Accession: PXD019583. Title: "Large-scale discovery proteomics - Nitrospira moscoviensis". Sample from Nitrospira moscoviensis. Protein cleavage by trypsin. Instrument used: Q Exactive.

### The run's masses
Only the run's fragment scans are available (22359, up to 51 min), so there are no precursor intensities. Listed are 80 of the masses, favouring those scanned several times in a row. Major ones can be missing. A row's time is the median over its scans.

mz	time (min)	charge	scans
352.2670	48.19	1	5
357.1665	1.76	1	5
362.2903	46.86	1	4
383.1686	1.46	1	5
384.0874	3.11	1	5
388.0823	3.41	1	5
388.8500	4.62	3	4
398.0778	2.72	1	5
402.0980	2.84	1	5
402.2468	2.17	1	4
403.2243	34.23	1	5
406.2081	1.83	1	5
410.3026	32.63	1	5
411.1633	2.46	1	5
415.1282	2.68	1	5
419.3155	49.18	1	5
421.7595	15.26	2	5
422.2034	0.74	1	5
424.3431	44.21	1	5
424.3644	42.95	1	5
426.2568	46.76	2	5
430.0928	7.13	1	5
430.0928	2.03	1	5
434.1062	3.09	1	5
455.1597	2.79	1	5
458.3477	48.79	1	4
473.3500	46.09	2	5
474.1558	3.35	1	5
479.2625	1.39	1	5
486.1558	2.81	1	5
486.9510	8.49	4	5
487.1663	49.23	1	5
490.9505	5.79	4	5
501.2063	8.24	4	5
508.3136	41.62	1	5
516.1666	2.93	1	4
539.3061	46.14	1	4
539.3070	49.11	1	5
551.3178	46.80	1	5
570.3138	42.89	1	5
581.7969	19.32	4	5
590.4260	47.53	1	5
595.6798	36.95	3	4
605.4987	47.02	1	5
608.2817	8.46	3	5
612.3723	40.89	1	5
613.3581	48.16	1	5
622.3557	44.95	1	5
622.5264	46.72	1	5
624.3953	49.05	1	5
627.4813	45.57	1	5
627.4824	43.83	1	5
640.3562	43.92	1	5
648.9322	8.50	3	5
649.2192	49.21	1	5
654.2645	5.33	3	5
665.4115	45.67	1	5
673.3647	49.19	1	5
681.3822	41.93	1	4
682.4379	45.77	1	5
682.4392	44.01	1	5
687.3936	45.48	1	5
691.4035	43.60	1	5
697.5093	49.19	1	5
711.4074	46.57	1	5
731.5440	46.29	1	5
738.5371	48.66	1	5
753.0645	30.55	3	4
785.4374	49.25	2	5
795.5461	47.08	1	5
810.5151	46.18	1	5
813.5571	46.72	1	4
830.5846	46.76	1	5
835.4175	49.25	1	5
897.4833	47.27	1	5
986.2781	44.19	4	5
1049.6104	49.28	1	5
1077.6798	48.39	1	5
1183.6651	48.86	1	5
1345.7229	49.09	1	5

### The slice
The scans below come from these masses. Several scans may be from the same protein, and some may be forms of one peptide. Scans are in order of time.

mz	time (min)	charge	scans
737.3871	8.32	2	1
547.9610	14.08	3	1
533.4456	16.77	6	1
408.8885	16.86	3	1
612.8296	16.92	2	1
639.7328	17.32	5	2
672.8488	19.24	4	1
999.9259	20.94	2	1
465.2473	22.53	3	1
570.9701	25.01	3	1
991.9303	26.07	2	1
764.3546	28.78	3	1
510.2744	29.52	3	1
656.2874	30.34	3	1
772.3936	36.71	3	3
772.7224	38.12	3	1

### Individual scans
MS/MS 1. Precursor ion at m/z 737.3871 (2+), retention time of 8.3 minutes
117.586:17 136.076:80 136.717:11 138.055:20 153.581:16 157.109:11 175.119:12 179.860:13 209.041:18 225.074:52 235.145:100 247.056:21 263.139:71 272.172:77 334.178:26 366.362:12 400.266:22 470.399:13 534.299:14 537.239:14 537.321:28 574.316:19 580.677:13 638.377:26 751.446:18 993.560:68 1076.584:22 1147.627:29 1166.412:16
Fragment annotation:
136.076	immonium Y
157.109	y1-H2O+
175.119	y1+
235.145	a2+
263.139	b2+
272.172	y2+
334.178	b3+
400.266	y3+
537.321	y4+
638.377	y5+
751.446	y6+
993.560	y9+
1147.627	y11-CH4SO+
Possible identities:
1. YVAM[Oxidation]GGQITHKPR 0.99
From: Putative Nitrite oxidoreductase, cytochrome c containing membrane subunit (NITMOv2_3640, A0A0K2GHE3)

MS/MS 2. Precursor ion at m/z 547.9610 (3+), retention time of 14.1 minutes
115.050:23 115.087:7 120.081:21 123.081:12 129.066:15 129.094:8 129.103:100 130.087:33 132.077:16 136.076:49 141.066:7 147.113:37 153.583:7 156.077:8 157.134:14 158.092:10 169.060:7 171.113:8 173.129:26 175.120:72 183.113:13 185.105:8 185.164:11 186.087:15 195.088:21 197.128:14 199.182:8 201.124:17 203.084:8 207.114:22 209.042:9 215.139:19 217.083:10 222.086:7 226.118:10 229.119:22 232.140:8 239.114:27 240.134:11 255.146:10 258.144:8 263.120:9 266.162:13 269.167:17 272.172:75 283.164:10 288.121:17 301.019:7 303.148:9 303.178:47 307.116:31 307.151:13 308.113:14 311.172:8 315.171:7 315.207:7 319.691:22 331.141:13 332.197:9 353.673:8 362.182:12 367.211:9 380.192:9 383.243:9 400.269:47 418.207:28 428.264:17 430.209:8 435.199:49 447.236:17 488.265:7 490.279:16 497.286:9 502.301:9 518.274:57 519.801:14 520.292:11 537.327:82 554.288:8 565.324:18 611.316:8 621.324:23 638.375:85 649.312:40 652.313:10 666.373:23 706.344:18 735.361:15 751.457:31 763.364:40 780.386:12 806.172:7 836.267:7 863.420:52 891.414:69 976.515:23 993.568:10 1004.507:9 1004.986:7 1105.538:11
Against scan 1, this peptide measures about 168.10 Da heavier. Recurring here: scan 1's y1+, y2+, y3+, y4+, y5+, y6+ and y9+.
Fragment annotation:
115.050	int(GG)
136.076	immonium Y
158.092	y1-NH3+
171.113	int(VA)
175.120	y1+
185.105	b1+
186.087	int(GQ)
197.128	int(IT-H2O)
203.084	int(AM)
215.139	int(IT)
239.114	int(TH)
255.146	y2-NH3+
266.162	int(HK)
269.167	y4++
272.172	y2+
311.172	y5-NH3++
319.691	y5++
331.141	b2-NH3+
353.673	b6++
367.211	int(THK)
383.243	y3-NH3+
400.269	y3+
430.209	b3-NH3+
447.236	b3+
490.279	a4+
497.286	y9++
518.274	b4+
520.292	y4-NH3+
537.327	y4+
554.288	y10-NH3++
621.324	a5+
638.375	y5+
649.312	b5+
706.344	b6+
735.361	a7+
751.457	y6+
763.364	b7+
863.420	a8+
891.414	b8+
993.568	y9+
1004.507	b9+
1105.538	b10+
Possible identities:
1. [Formyl]-RYVAMGGQITHKPR 0.80
From: Putative Nitrite oxidoreductase, cytochrome c containing membrane subunit (NITMOv2_3640, A0A0K2GHE3), if the peptide is right

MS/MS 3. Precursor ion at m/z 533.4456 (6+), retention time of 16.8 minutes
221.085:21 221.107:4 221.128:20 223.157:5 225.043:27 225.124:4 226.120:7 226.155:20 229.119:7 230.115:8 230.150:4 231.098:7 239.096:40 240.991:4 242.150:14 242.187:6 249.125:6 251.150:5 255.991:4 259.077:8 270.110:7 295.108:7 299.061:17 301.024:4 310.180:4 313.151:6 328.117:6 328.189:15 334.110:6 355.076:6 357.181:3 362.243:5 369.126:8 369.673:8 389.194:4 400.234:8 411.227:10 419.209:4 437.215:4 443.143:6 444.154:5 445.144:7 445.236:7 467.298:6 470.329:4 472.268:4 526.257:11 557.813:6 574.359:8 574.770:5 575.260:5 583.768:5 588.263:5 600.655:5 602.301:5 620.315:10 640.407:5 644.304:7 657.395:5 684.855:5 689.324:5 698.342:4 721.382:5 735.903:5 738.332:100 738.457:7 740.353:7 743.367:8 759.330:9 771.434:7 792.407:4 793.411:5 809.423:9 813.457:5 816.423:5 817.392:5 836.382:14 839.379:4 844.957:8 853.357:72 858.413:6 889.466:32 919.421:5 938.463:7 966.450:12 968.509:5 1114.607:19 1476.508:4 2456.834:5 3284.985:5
Fragment annotation:
221.128	a2+
249.125	b2+
334.110	int(M[Oxidation]AD)
362.243	y3+
445.236	y8++
557.813	y10++
574.770	b10-H2O++
575.260	b10-NH3++
583.768	b10++
602.301	b5-H2O+
620.315	b5+
689.324	b6-H2O+
721.382	y6+
735.903	y13++
771.434	y14++
792.407	y7+
793.411	y7+ iso1
836.382	b7+
844.957	y15++
889.466	y8+
919.421	b8-H2O+
1114.607	y10+
Possible identities:
1. FTDKQSETQTVLQM[Oxidation]ADLKPKPATEESKK at M+1 0.90
From: Putative Nitrite oxidoreductase, cytochrome c containing membrane subunit (NITMOv2_3640, A0A0K2GHE3)

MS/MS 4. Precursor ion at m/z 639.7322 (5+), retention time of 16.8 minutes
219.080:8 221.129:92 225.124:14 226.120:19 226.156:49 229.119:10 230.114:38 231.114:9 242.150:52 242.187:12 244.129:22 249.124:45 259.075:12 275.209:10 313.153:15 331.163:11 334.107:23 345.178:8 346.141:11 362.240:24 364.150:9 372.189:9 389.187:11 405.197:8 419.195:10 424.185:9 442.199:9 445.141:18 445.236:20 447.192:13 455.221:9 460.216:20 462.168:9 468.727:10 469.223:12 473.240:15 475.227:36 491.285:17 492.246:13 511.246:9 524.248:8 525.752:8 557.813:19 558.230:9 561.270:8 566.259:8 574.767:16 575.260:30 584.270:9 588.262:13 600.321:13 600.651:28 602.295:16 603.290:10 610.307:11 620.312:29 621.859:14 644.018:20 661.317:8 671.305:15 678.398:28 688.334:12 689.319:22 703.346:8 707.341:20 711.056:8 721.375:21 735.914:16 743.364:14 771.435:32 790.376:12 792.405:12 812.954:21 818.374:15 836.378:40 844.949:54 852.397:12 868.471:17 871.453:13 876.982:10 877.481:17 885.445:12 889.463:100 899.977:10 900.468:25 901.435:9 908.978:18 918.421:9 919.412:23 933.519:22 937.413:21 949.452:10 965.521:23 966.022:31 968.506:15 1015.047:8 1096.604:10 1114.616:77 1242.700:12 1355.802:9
Fragment annotation:
219.080	int(M[Oxidation]A)
221.129	a2+
226.156	int(KP)
229.119	int(DL)
230.114	int(TQ)
231.114	b2-H2O+
242.150	int(LQ)
242.187	int(LK)
244.129	int(DK)
249.124	b2+
275.209	y2+
313.153	int(TQT-H2O)
331.163	int(TQT)
334.107	int(M[Oxidation]AD)
345.178	int(TDK)
346.141	b3-H2O+
362.240	y3+
364.150	b3+
372.189	int(DKQ)
389.187	int(LQM[Oxidation])
445.236	y8++
447.192	int(M[Oxidation]ADL)
460.216	b8-H2O++
462.168	int(QM[Oxidation]AD)
469.223	b8++
473.240	int(TDKQ)
475.227	b4-NH3+
491.285	y4+
492.246	b4+
524.248	b9-H2O++
557.813	y10++
574.767	b10-H2O++
575.260	b10-NH3++
602.295	b5-H2O+
603.290	y5-NH3+
620.312	b5+
621.859	y11++
644.018	y17+++
678.398	y12++
689.319	b6-H2O+
707.341	b6+
721.375	y6+
735.914	y13++
771.435	y14++
792.405	y7+
812.954	y15-CH4SO++
818.374	b7-H2O+
836.378	b7+
844.949	y15++
871.453	y8-H2O+
876.982	y16-CH4SO++
877.481	y16-CH4SO++ iso1
889.463	y8+
899.977	y16-H2O++
900.468	y16-NH3++
908.978	y16++
919.412	b8-H2O+
933.519	y17-CH4SO++
937.413	b8+
965.521	y17++
966.022	y17++ iso1
1015.047	y18++
1096.604	y10-H2O+
1114.616	y10+
1242.700	y11+
1355.802	y12+
Possible identities:
1. FTDKQSETQTVLQM[Oxidation]ADLKPKPATEESKK 0.99
From: Putative Nitrite oxidoreductase, cytochrome c containing membrane subunit (NITMOv2_3640, A0A0K2GHE3)

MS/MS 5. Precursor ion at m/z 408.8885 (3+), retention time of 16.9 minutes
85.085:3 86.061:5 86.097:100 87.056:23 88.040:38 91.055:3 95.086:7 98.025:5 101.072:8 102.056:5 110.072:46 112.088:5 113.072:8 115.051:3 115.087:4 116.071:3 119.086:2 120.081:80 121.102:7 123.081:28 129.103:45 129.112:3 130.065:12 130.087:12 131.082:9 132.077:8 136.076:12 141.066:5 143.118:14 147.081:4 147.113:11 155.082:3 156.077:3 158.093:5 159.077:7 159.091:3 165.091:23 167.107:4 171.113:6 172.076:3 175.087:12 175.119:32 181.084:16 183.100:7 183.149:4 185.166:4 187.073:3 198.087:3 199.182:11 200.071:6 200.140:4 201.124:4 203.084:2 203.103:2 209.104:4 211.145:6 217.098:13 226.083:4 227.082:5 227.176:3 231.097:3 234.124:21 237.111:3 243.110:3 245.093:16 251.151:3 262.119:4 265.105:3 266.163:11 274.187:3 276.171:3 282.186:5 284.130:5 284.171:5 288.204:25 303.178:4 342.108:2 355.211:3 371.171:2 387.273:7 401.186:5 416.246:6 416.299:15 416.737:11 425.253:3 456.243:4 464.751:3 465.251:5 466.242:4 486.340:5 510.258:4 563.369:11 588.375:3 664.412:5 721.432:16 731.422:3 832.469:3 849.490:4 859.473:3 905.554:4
Fragment annotation:
86.097	immonium L/I
87.056	a1+
101.072	immonium Q
112.088	immonium R-NH3
120.081	immonium F
131.082	int(GT-CO)
141.066	int(GT-H2O)
158.093	y1-NH3+
159.077	int(GT)
175.119	y1+
200.140	y3-NH3++
234.124	a2+
243.110	int(NQ)
245.093	b2-NH3+
262.119	b2+
276.171	int(FK)
282.186	y4++
288.204	y2+
416.246	y7-H2O++
416.299	y3+
416.737	y7-NH3++
425.253	y7++
563.369	y4+
664.412	y5+
721.432	y6+
832.469	y7-NH3+
849.490	y7+
Possible identities:
1. NFNQGTFKIR 0.99
From: Putative Nitrite oxidoreductase, cytochrome c containing membrane subunit (NITMOv2_3640, A0A0K2GHE3)

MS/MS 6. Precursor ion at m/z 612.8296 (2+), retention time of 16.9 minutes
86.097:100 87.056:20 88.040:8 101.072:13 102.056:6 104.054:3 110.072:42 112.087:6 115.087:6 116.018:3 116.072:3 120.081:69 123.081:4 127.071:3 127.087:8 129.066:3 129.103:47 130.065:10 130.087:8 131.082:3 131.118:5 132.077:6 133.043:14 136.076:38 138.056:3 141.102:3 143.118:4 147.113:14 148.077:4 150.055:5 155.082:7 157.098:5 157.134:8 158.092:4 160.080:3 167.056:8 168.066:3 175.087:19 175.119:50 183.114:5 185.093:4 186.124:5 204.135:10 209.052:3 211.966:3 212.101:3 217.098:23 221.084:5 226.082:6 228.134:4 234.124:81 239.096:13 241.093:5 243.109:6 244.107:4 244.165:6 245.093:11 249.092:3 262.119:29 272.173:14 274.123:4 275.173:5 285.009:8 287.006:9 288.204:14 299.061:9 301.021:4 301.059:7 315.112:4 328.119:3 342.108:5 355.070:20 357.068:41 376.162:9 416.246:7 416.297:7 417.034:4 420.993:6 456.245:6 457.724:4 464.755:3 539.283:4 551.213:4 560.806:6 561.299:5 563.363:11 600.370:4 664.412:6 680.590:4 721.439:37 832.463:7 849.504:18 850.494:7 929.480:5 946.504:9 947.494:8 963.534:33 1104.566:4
Same neutral mass as scan 5, in a different charge state and at about the same time. The peaks in common include scan 5's b2+, y1+, y2+, y3+, y4+, y5+, y6+ and y7+.
Fragment annotation:
86.097	immonium L/I
87.056	a1+
101.072	immonium Q
112.087	immonium R-NH3
120.081	immonium F
158.092	y1-NH3+
175.119	y1+
234.124	a2+
243.109	int(NQ)
244.107	b2-H2O+
245.093	b2-NH3+
262.119	b2+
288.204	y2+
376.162	b3+
416.246	y7-H2O++
416.297	y3+
563.363	y4+
664.412	y5+
721.439	y6+
832.463	y7-NH3+
849.504	y7+
946.504	y8-NH3+
963.534	y8+
Possible identities:
1. NFNQGTFKIR 0.99
From: Putative Nitrite oxidoreductase, cytochrome c containing membrane subunit (NITMOv2_3640, A0A0K2GHE3)

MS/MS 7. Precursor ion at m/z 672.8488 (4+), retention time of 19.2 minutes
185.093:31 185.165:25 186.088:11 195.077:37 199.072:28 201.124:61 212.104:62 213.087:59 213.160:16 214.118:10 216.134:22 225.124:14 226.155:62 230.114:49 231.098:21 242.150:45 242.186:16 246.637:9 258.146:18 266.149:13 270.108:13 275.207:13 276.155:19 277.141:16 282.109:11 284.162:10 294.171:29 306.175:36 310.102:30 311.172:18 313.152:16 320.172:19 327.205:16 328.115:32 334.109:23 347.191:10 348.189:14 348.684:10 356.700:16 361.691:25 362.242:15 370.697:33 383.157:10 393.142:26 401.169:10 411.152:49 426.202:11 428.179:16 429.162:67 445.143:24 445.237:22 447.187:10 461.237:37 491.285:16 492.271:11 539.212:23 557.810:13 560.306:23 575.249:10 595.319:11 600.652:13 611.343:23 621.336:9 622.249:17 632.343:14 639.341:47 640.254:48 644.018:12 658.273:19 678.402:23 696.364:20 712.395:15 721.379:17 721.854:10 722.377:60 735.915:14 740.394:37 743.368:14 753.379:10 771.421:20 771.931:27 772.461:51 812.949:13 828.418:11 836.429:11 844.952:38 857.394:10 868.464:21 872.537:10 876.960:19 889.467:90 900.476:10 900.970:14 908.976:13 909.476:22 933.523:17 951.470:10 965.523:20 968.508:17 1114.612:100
Relative to scan 4, the neutral mass is about 506.26 Da lighter. Recurring here: that scan's y6+, y8+, y8++, y10+, y10++, y12++, y13++ and y14++.
Fragment annotation:
199.072	b2-H2O+
275.207	y2+
328.115	b3-H2O+
362.242	y3+
429.162	b4-H2O+
445.237	y8++
491.285	y4+
557.810	y10++
600.652	b16+++
658.273	b6-H2O+
678.402	y12++
721.379	y6+
735.915	y13++
771.421	y14++
836.429	b15++
889.467	y8+
900.476	b16++
900.970	y16++
1114.612	y10+
Possible identities:
1. Q[Deamidated]SETQTVLQMADLKPKPATEESKK 0.55
2. QSETQ[Deamidated]TVLQMADLKPKPATEESKK 0.15
3. QSETQTVLQ[Deamidated]MADLKPKPATEESKK 0.10
4. QSETQTVLQMADLKPKPATEESKK at M+1 0.05
The extra dalton could be deamidation or an isotope peak.
From: Putative Nitrite oxidoreductase, cytochrome c containing membrane subunit (NITMOv2_3640, A0A0K2GHE3)

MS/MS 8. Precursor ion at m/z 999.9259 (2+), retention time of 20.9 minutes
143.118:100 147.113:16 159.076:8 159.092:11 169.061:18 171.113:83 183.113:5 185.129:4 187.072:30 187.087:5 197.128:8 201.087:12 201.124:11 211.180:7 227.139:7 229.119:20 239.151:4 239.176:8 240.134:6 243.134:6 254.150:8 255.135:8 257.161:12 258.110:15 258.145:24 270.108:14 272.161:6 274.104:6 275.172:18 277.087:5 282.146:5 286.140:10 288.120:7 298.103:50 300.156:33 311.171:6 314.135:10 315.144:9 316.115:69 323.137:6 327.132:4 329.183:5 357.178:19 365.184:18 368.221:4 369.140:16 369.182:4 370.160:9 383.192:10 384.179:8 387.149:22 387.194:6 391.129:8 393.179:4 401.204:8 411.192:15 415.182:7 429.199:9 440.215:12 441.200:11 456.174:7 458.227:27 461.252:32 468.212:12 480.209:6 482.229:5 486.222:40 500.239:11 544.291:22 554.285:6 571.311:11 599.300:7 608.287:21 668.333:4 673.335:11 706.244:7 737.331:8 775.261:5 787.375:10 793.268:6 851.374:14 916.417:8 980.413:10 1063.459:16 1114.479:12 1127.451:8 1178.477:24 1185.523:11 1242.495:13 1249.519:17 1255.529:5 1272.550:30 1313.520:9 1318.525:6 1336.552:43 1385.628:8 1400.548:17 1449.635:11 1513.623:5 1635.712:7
Fragment annotation:
143.118	a2+
147.113	y1+
159.092	immonium W
171.113	b2+
257.161	y2-H2O+
258.145	y2-NH3+
272.161	a3+
274.104	int(SAD)
275.172	y2+
282.146	b3-H2O+
286.140	int(VEG)
298.103	int(EGE-H2O)
300.156	b3+
316.115	int(EGE)
329.183	a4+
357.178	b4+
391.129	int(M[Oxidation]EN)
401.204	int(EISA)
415.182	int(VEGE)
429.199	int(EGEI)
458.227	a5+
461.252	y3+
468.212	b5-H2O+
486.222	b5+
544.291	y4-CH4SO+
571.311	a6+
599.300	b6+
608.287	y4+
668.333	b7-H2O+
673.335	y5-CH4SO+
737.331	y5+
787.375	y6-CH4SO+
851.374	y6+
916.417	y7-CH4SO+
980.413	y7+
1063.459	y8-CH4SO+
1127.451	y8+
1178.477	y9-CH4SO+
1249.519	y10-CH4SO+
1313.520	y10+
1336.552	y11-CH4SO+
1400.548	y11+
1449.635	y12-CH4SO+
1513.623	y12+
Possible identities:
1. AVEGEISADM[Oxidation]ENEM[Oxidation]WQK 0.99
From: Putative Nitrite oxidoreductase, cytochrome c containing membrane subunit (NITMOv2_3640, A0A0K2GHE3)

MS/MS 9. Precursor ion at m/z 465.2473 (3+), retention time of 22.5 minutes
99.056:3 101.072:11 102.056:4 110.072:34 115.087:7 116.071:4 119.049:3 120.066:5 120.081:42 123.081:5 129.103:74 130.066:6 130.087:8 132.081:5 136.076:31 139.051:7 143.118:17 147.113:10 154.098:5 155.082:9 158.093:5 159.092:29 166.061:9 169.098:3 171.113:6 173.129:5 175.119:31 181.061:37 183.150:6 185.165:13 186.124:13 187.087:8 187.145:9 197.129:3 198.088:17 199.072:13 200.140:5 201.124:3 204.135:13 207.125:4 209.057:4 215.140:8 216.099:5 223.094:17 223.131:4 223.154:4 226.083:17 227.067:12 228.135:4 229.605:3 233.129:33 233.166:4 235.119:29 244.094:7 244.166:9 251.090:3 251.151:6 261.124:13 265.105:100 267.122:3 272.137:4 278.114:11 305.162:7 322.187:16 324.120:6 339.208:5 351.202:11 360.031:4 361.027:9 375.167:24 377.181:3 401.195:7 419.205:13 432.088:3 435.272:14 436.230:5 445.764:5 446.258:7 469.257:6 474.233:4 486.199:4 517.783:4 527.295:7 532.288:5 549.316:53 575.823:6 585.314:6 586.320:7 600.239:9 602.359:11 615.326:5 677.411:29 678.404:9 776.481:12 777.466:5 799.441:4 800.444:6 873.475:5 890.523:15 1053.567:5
Fragment annotation:
101.072	a1+
120.081	immonium F
136.076	immonium Y
158.093	y1-NH3+
175.119	y1+
216.099	a2+
226.083	b2-H2O+
227.067	b2-NH3+
244.094	b2+
305.162	y2-NH3+
322.187	y2+
324.120	b3-NH3+
339.208	y5++
375.167	int(PYN)
377.181	int(YNV)
435.272	y3+
445.764	y7++
474.233	int(PYNV)
486.199	b4-H2O+
527.295	y8++
532.288	y4-NH3+
549.316	y4+
575.823	y9++
600.239	b5-H2O+
677.411	y5+
776.481	y6+
890.523	y7+
Possible identities:
1. QDPYNVKNIFR 0.99
From: Putative Nitrite oxidoreductase, cytochrome c containing membrane subunit (NITMOv2_3640, A0A0K2GHE3)

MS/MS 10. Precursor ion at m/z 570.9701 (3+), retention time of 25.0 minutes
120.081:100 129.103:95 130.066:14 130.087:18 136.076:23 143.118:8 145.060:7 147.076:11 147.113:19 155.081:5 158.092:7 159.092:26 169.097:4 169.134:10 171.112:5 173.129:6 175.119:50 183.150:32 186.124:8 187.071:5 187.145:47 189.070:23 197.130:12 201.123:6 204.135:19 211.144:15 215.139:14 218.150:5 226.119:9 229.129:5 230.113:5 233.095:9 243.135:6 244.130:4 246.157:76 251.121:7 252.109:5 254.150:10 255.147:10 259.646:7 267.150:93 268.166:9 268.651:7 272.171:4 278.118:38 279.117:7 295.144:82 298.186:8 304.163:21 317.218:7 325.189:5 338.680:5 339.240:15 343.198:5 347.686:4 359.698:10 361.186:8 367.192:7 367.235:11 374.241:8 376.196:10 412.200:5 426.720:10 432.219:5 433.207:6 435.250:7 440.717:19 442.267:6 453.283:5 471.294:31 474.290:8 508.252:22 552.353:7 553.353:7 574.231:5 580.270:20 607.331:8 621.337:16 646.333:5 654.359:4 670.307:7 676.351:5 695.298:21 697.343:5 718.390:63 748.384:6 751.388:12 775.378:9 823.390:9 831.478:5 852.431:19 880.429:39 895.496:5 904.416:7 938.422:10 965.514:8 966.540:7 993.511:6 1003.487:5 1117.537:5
Fragment annotation:
120.081	immonium F
158.092	y1-NH3+
175.119	y1+
229.129	y2-NH3+
246.157	y2+
259.646	b4-H2O++
268.651	b4++
298.186	b2+
338.680	b6-H2O++
347.686	b6++
359.698	y6++
361.186	y3+
367.192	b7-H2O++
376.196	b7++
435.250	b3+
440.717	b8++
471.294	int(LPLF)
508.252	y4+
607.331	b5+
621.337	y5+
676.351	b6-H2O+
718.390	y6+
751.388	b7+
831.478	y7+
852.431	a8+
880.429	b8+
965.514	a9+
993.511	b9+
Possible identities:
1. [Formyl]-IRHTASGELPLFDAR 0.70
From: Putative Nitrite oxidoreductase, cytochrome c containing membrane subunit (NITMOv2_3640, A0A0K2GHE3), if the peptide is right

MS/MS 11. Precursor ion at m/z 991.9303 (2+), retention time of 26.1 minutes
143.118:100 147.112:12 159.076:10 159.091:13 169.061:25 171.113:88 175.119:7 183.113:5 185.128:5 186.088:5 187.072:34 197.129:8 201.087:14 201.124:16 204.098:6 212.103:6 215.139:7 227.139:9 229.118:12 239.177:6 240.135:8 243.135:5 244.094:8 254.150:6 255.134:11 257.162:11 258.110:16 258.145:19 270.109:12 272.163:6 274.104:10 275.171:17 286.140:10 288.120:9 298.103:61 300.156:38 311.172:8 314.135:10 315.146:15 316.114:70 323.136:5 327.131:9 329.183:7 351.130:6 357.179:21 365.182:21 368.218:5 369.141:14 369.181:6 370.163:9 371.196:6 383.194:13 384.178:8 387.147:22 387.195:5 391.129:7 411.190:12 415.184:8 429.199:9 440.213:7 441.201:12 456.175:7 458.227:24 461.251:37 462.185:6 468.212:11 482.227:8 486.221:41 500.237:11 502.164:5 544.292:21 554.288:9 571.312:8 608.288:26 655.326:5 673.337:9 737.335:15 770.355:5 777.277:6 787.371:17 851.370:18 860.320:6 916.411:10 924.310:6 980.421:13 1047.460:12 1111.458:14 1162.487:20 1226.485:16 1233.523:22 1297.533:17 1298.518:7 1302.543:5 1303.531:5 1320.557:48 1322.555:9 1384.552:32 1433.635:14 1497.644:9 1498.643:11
Compared with scan 8, the neutral mass is about 15.99 Da lighter. Shared peaks include that scan's b5+, y1+, y2+, y3+, y4+, y5+, y6+ and y7+. Moved by the same mass: that scan's y8+ to 1111.458, y10+ to 1297.533, y11+ to 1384.552, y12+ to 1497.644.
Fragment annotation:
143.118	a2+
147.112	y1+
159.091	immonium W
171.113	b2+
257.162	y2-H2O+
258.145	y2-NH3+
272.163	a3+
274.104	int(SAD)
275.171	y2+
286.140	int(VEG)
298.103	int(EGE-H2O)
300.156	b3+
316.114	int(EGE)
329.183	a4+
357.179	b4+
391.129	int(NEM[Oxidation])
415.184	int(VEGE)
429.199	int(EGEI)
458.227	a5+
461.251	y3+
462.185	int(M[Oxidation]WQ)
468.212	b5-H2O+
486.221	b5+
544.292	y4-CH4SO+
608.288	y4+
673.337	y5-CH4SO+
737.335	y5+
787.371	y6-CH4SO+
851.370	y6+
980.421	y7+
1047.460	y8-CH4SO+
1111.458	y8+
1162.487	y9-CH4SO+
1226.485	y9+
1233.523	y10-CH4SO+
1297.533	y10+
1320.557	y11-CH4SO+
1384.552	y11+
1433.635	y12-CH4SO+
1497.644	y12+
1498.643	y12+ iso1
Possible identities:
1. AVEGEISADMENEM[Oxidation]WQK 0.99
From: Putative Nitrite oxidoreductase, cytochrome c containing membrane subunit (NITMOv2_3640, A0A0K2GHE3)

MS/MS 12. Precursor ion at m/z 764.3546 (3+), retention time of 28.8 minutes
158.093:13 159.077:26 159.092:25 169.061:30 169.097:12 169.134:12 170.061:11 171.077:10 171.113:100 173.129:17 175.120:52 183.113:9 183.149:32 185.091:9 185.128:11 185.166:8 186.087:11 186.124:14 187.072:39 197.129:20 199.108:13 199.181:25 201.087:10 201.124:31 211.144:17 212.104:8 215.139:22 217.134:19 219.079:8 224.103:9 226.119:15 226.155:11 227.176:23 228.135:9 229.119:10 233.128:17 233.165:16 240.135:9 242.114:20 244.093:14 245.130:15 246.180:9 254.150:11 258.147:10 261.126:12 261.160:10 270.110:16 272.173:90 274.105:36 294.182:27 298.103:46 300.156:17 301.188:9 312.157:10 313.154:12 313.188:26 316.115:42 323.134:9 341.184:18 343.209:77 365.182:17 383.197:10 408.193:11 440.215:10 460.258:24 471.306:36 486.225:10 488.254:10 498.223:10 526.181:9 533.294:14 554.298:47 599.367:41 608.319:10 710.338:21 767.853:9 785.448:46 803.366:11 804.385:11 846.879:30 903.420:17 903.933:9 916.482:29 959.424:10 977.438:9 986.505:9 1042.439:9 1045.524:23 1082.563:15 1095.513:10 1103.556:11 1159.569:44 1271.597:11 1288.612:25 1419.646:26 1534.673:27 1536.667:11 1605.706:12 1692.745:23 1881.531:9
Compared with scan 8, the neutral mass is about 292.20 Da heavier. Shared peaks include that scan's b2+, b3+ and b5+. Shifted by that mass: scan 8's y8+ to 1419.646 (y11+ here), y10+ to 1605.706 (y13+ here), y11+ to 1692.745 (y14+ here).
Fragment annotation:
158.093	y1-NH3+
159.077	int(SA)
159.092	immonium W
169.061	int(EG-H2O)
169.097	int(AP)
171.113	b2+
173.129	int(IS-CO)
175.120	y1+
183.113	int(IS-H2O)
187.072	int(EG)
201.124	int(IS)
229.119	int(VE)
244.093	int(EN)
272.173	y2+
274.105	int(SAD)
298.103	int(EGE-H2O)
300.156	b3+
316.115	int(EGE)
343.209	y3+
471.306	y4+
486.225	b5+
599.367	y5+
710.338	y11++
767.853	y12++
785.448	y6+
803.366	y13++
846.879	y14++
903.420	y15++
916.482	y7+
959.424	y16-NH3++
1045.524	y8+
1159.569	y9+
1271.597	y10-NH3+
1288.612	y10+
1419.646	y11+
1534.673	y12+
1605.706	y13+
1692.745	y14+
Possible identities:
1. AVEGEISADMENEMWQKAPR 0.99
From: Putative Nitrite oxidoreductase, cytochrome c containing membrane subunit (NITMOv2_3640, A0A0K2GHE3)

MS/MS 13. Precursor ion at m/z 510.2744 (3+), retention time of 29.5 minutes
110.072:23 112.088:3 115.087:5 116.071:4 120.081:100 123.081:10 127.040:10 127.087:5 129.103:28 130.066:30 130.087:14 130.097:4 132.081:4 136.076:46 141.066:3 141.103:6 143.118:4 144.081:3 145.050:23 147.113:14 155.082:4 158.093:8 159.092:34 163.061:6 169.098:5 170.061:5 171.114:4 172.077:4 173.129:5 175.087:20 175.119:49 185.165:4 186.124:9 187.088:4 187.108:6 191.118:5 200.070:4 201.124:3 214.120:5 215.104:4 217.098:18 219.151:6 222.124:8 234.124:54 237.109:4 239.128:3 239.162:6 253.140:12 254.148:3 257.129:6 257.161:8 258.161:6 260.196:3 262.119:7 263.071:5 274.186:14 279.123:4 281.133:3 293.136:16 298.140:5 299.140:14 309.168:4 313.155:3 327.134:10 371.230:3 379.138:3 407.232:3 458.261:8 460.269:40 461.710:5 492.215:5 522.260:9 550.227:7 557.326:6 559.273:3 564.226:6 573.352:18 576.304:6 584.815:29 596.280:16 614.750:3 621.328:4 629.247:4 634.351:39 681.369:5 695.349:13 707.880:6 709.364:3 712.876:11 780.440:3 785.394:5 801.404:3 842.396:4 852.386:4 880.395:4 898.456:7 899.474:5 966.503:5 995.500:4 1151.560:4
Fragment annotation:
112.088	immonium R-NH3
120.081	immonium F
158.093	y1-NH3+
159.092	immonium W
175.119	y1+
186.124	int(VN-CO)
214.120	int(VN)
222.124	y3-NH3++
234.124	a2+
257.161	y2-NH3+
262.119	b2+
274.186	y2+
460.269	y3+
573.352	y4+
576.304	y9-NH3++
584.815	y9++
634.351	y10++
707.880	y11++
785.394	y6+
Possible identities:
1. NFVNRID[Dehydrated]DIWVR 0.45
2. NFVNRIDD[Dehydrated]IWVR 0.45
The fragments leave the site open.
From: Putative Nitrite oxidoreductase, cytochrome c containing membrane subunit (NITMOv2_3640, A0A0K2GHE3)

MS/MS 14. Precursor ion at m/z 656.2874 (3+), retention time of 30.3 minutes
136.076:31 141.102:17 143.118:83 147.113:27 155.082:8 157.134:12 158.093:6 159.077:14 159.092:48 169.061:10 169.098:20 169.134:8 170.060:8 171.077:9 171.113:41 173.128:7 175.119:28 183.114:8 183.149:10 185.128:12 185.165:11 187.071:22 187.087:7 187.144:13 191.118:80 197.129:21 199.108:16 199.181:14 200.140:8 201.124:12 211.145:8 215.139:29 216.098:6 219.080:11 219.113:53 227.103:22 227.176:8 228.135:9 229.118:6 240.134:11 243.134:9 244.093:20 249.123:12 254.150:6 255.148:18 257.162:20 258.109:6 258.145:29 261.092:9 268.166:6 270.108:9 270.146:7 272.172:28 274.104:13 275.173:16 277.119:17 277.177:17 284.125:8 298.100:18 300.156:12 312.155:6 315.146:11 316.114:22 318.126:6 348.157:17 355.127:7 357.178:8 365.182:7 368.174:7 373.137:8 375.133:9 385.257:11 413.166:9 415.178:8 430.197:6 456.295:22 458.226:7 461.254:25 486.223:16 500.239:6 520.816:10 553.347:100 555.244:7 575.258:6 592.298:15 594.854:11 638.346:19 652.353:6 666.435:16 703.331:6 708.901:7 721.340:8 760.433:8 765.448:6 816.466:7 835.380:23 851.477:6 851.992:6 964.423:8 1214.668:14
Relative to scan 11, the neutral mass is about 16.01 Da lighter. The peaks in common include that scan's b2+, b3+, b4+, b5+, y1+, y2+ and y3+. Shifted by that mass: that scan's y5+ to 721.340, y6+ to 835.380, y7+ to 964.423.
Fragment annotation:
143.118	a2+
147.113	y1+
159.092	immonium W
171.113	b2+
257.162	y2-H2O+
258.145	y2-NH3+
274.104	int(SAD)
275.173	y2+
300.156	b3+
316.114	int(EGE)
355.127	int(ENE-H2O)
357.178	b4+
373.137	int(ENE)
375.133	int(MEN)
458.226	a5+
461.254	y3+
486.223	b5+
575.258	y4-NH3+
592.298	y4+
703.331	y5-H2O+
721.340	y5+
835.380	y6+
964.423	y7+
Possible identities:
1. AVEGEISADMENEMWQK 0.90
From: Putative Nitrite oxidoreductase, cytochrome c containing membrane subunit (NITMOv2_3640, A0A0K2GHE3)

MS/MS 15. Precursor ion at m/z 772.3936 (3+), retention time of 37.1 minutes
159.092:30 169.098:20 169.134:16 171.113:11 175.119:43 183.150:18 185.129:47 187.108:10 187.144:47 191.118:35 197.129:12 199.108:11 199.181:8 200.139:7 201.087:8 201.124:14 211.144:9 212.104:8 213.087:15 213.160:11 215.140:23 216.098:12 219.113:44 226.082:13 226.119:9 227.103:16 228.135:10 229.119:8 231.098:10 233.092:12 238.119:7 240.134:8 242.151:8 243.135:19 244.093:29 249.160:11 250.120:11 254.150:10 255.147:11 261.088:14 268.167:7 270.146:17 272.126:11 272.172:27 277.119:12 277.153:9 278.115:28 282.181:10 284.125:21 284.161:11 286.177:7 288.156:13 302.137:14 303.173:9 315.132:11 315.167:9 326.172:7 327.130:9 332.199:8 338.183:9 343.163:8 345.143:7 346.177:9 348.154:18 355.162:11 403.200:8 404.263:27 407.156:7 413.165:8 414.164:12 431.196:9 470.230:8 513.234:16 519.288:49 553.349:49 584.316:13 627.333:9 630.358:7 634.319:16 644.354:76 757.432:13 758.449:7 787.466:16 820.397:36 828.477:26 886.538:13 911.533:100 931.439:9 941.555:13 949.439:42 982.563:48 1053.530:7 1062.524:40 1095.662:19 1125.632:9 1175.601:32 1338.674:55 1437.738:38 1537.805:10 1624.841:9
Fragment annotation:
159.092	immonium W
185.129	b2+
268.167	int(SVV-H2O)
270.146	int(TSV-H2O)
286.177	int(SVV)
288.156	int(TSV)
327.130	int(NET-H2O)
345.143	int(NET)
404.263	y3+
407.156	int(YNE)
519.288	y4+
634.319	y5+
820.397	y6+
931.439	y7-H2O+
949.439	y7+
1062.524	y8+
1175.601	y9+
1338.674	y10+
1437.738	y11+
Possible identities:
1. ALYNETSVVYLLEWDDRTK 0.99
From: Putative Nitrite oxidoreductase, cytochrome c containing membrane subunit (NITMOv2_3640, A0A0K2GHE3)

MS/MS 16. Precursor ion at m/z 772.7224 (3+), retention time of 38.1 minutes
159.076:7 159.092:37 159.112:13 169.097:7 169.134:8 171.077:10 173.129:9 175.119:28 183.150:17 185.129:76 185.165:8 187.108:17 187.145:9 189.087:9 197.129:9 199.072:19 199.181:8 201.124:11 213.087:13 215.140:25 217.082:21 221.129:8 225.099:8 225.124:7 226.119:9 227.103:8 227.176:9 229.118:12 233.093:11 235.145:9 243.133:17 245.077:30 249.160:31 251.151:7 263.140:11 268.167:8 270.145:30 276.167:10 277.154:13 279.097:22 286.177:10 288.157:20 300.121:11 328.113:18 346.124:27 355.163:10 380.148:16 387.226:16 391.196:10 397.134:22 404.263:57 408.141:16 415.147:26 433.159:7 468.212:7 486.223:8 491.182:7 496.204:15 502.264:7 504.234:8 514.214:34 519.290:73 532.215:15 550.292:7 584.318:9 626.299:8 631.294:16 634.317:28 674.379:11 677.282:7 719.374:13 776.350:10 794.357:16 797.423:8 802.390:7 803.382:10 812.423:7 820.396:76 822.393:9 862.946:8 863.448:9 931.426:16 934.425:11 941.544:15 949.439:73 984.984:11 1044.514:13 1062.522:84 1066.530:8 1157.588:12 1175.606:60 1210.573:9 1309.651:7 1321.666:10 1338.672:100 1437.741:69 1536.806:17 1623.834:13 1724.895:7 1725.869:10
Compared with scan 15, this peptide measures about 0.99 Da heavier. The peaks in common include scan 15's y4+, y5+, y6+, y7+, y8+, y9+, y10+ and y11+.
Fragment annotation:
159.092	immonium W
159.112	int(SV-CO)
169.097	int(SV-H2O)
171.077	int(TS-H2O)
185.129	b2+
187.108	int(SV)
189.087	int(TS)
199.181	int(LL-CO)
215.140	int(LE-CO)
217.082	int(N[Deamidated]E-CO)
225.124	int(LE-H2O)
227.176	int(LL)
235.145	int(VY-CO)
243.133	int(LE)
245.077	int(N[Deamidated]E)
249.160	int(LY-CO)
263.140	int(VY)
268.167	int(SVV-H2O)
270.145	int(TSV-H2O)
277.154	int(LY)
279.097	int(YN[Deamidated])
286.177	int(SVV)
288.157	int(TSV)
328.113	int(N[Deamidated]ET-H2O)
346.124	int(N[Deamidated]ET)
387.226	int(TSVV)
404.263	y3+
408.141	int(YN[Deamidated]E)
433.159	int(N[Deamidated]ETS)
502.264	y4-NH3+
519.290	y4+
634.317	y5+
719.374	y11++
802.390	y6-H2O+
812.423	y13++
820.396	y6+
862.946	y14++
863.448	y14++ iso1
931.426	y7-H2O+
949.439	y7+
984.984	y16++
1044.514	y8-H2O+
1062.522	y8+
1157.588	y9-H2O+
1175.606	y9+
1338.672	y10+
1437.741	y11+
1536.806	y12+
1623.834	y13+
1724.895	y14+
Possible identities:
1. ALYN[Deamidated]ETSVVYLLEWDDRTK 0.95
From: Putative Nitrite oxidoreductase, cytochrome c containing membrane subunit (NITMOv2_3640, A0A0K2GHE3)

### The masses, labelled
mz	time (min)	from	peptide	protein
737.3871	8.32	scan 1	YVAM[Oxidation]GGQITHKPR	Putative Nitrite oxidoreductase, cytochrome c containing membrane subunit (A0A0K2GHE3)
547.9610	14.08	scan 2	[Formyl]-RYVAMGGQITHKPR (uncertain)	Putative Nitrite oxidoreductase, cytochrome c containing membrane subunit (A0A0K2GHE3), if the peptide is right
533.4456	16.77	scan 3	FTDKQSETQTVLQM[Oxidation]ADLKPKPATEESKK at M+1	Putative Nitrite oxidoreductase, cytochrome c containing membrane subunit (A0A0K2GHE3)
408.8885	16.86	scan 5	NFNQGTFKIR	Putative Nitrite oxidoreductase, cytochrome c containing membrane subunit (A0A0K2GHE3)
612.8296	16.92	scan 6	NFNQGTFKIR	Putative Nitrite oxidoreductase, cytochrome c containing membrane subunit (A0A0K2GHE3)
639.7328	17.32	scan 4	FTDKQSETQTVLQM[Oxidation]ADLKPKPATEESKK	Putative Nitrite oxidoreductase, cytochrome c containing membrane subunit (A0A0K2GHE3)
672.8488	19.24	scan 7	Q[Deamidated]SETQTVLQMADLKPKPATEESKK (uncertain)	Putative Nitrite oxidoreductase, cytochrome c containing membrane subunit (A0A0K2GHE3)
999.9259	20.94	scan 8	AVEGEISADM[Oxidation]ENEM[Oxidation]WQK	Putative Nitrite oxidoreductase, cytochrome c containing membrane subunit (A0A0K2GHE3)
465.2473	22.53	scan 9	QDPYNVKNIFR	Putative Nitrite oxidoreductase, cytochrome c containing membrane subunit (A0A0K2GHE3)
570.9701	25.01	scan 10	[Formyl]-IRHTASGELPLFDAR (uncertain)	Putative Nitrite oxidoreductase, cytochrome c containing membrane subunit (A0A0K2GHE3), if the peptide is right
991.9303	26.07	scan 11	AVEGEISADMENEM[Oxidation]WQK	Putative Nitrite oxidoreductase, cytochrome c containing membrane subunit (A0A0K2GHE3)
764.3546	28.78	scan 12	AVEGEISADMENEMWQKAPR	Putative Nitrite oxidoreductase, cytochrome c containing membrane subunit (A0A0K2GHE3)
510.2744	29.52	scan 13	NFVNRID[Dehydrated]DIWVR (site uncertain)	Putative Nitrite oxidoreductase, cytochrome c containing membrane subunit (A0A0K2GHE3)
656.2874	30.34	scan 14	AVEGEISADMENEMWQK	Putative Nitrite oxidoreductase, cytochrome c containing membrane subunit (A0A0K2GHE3)
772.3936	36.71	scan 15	ALYNETSVVYLLEWDDRTK	Putative Nitrite oxidoreductase, cytochrome c containing membrane subunit (A0A0K2GHE3)
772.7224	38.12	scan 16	ALYN[Deamidated]ETSVVYLLEWDDRTK	Putative Nitrite oxidoreductase, cytochrome c containing membrane subunit (A0A0K2GHE3)

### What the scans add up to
- Scans 1, 3, 4, 5, 6, 7, 8, 9, 11, 12, 13, 14, 15 and 16: 9 peptides of Putative Nitrite oxidoreductase, cytochrome c containing membrane subunit (NITMOv2_3640, A0A0K2GHE3). These scans cover residues 89-98, 162-189, 241-251, 313-332 and 334-377 of its 591 residues. Scans 2 and 10 may belong here too.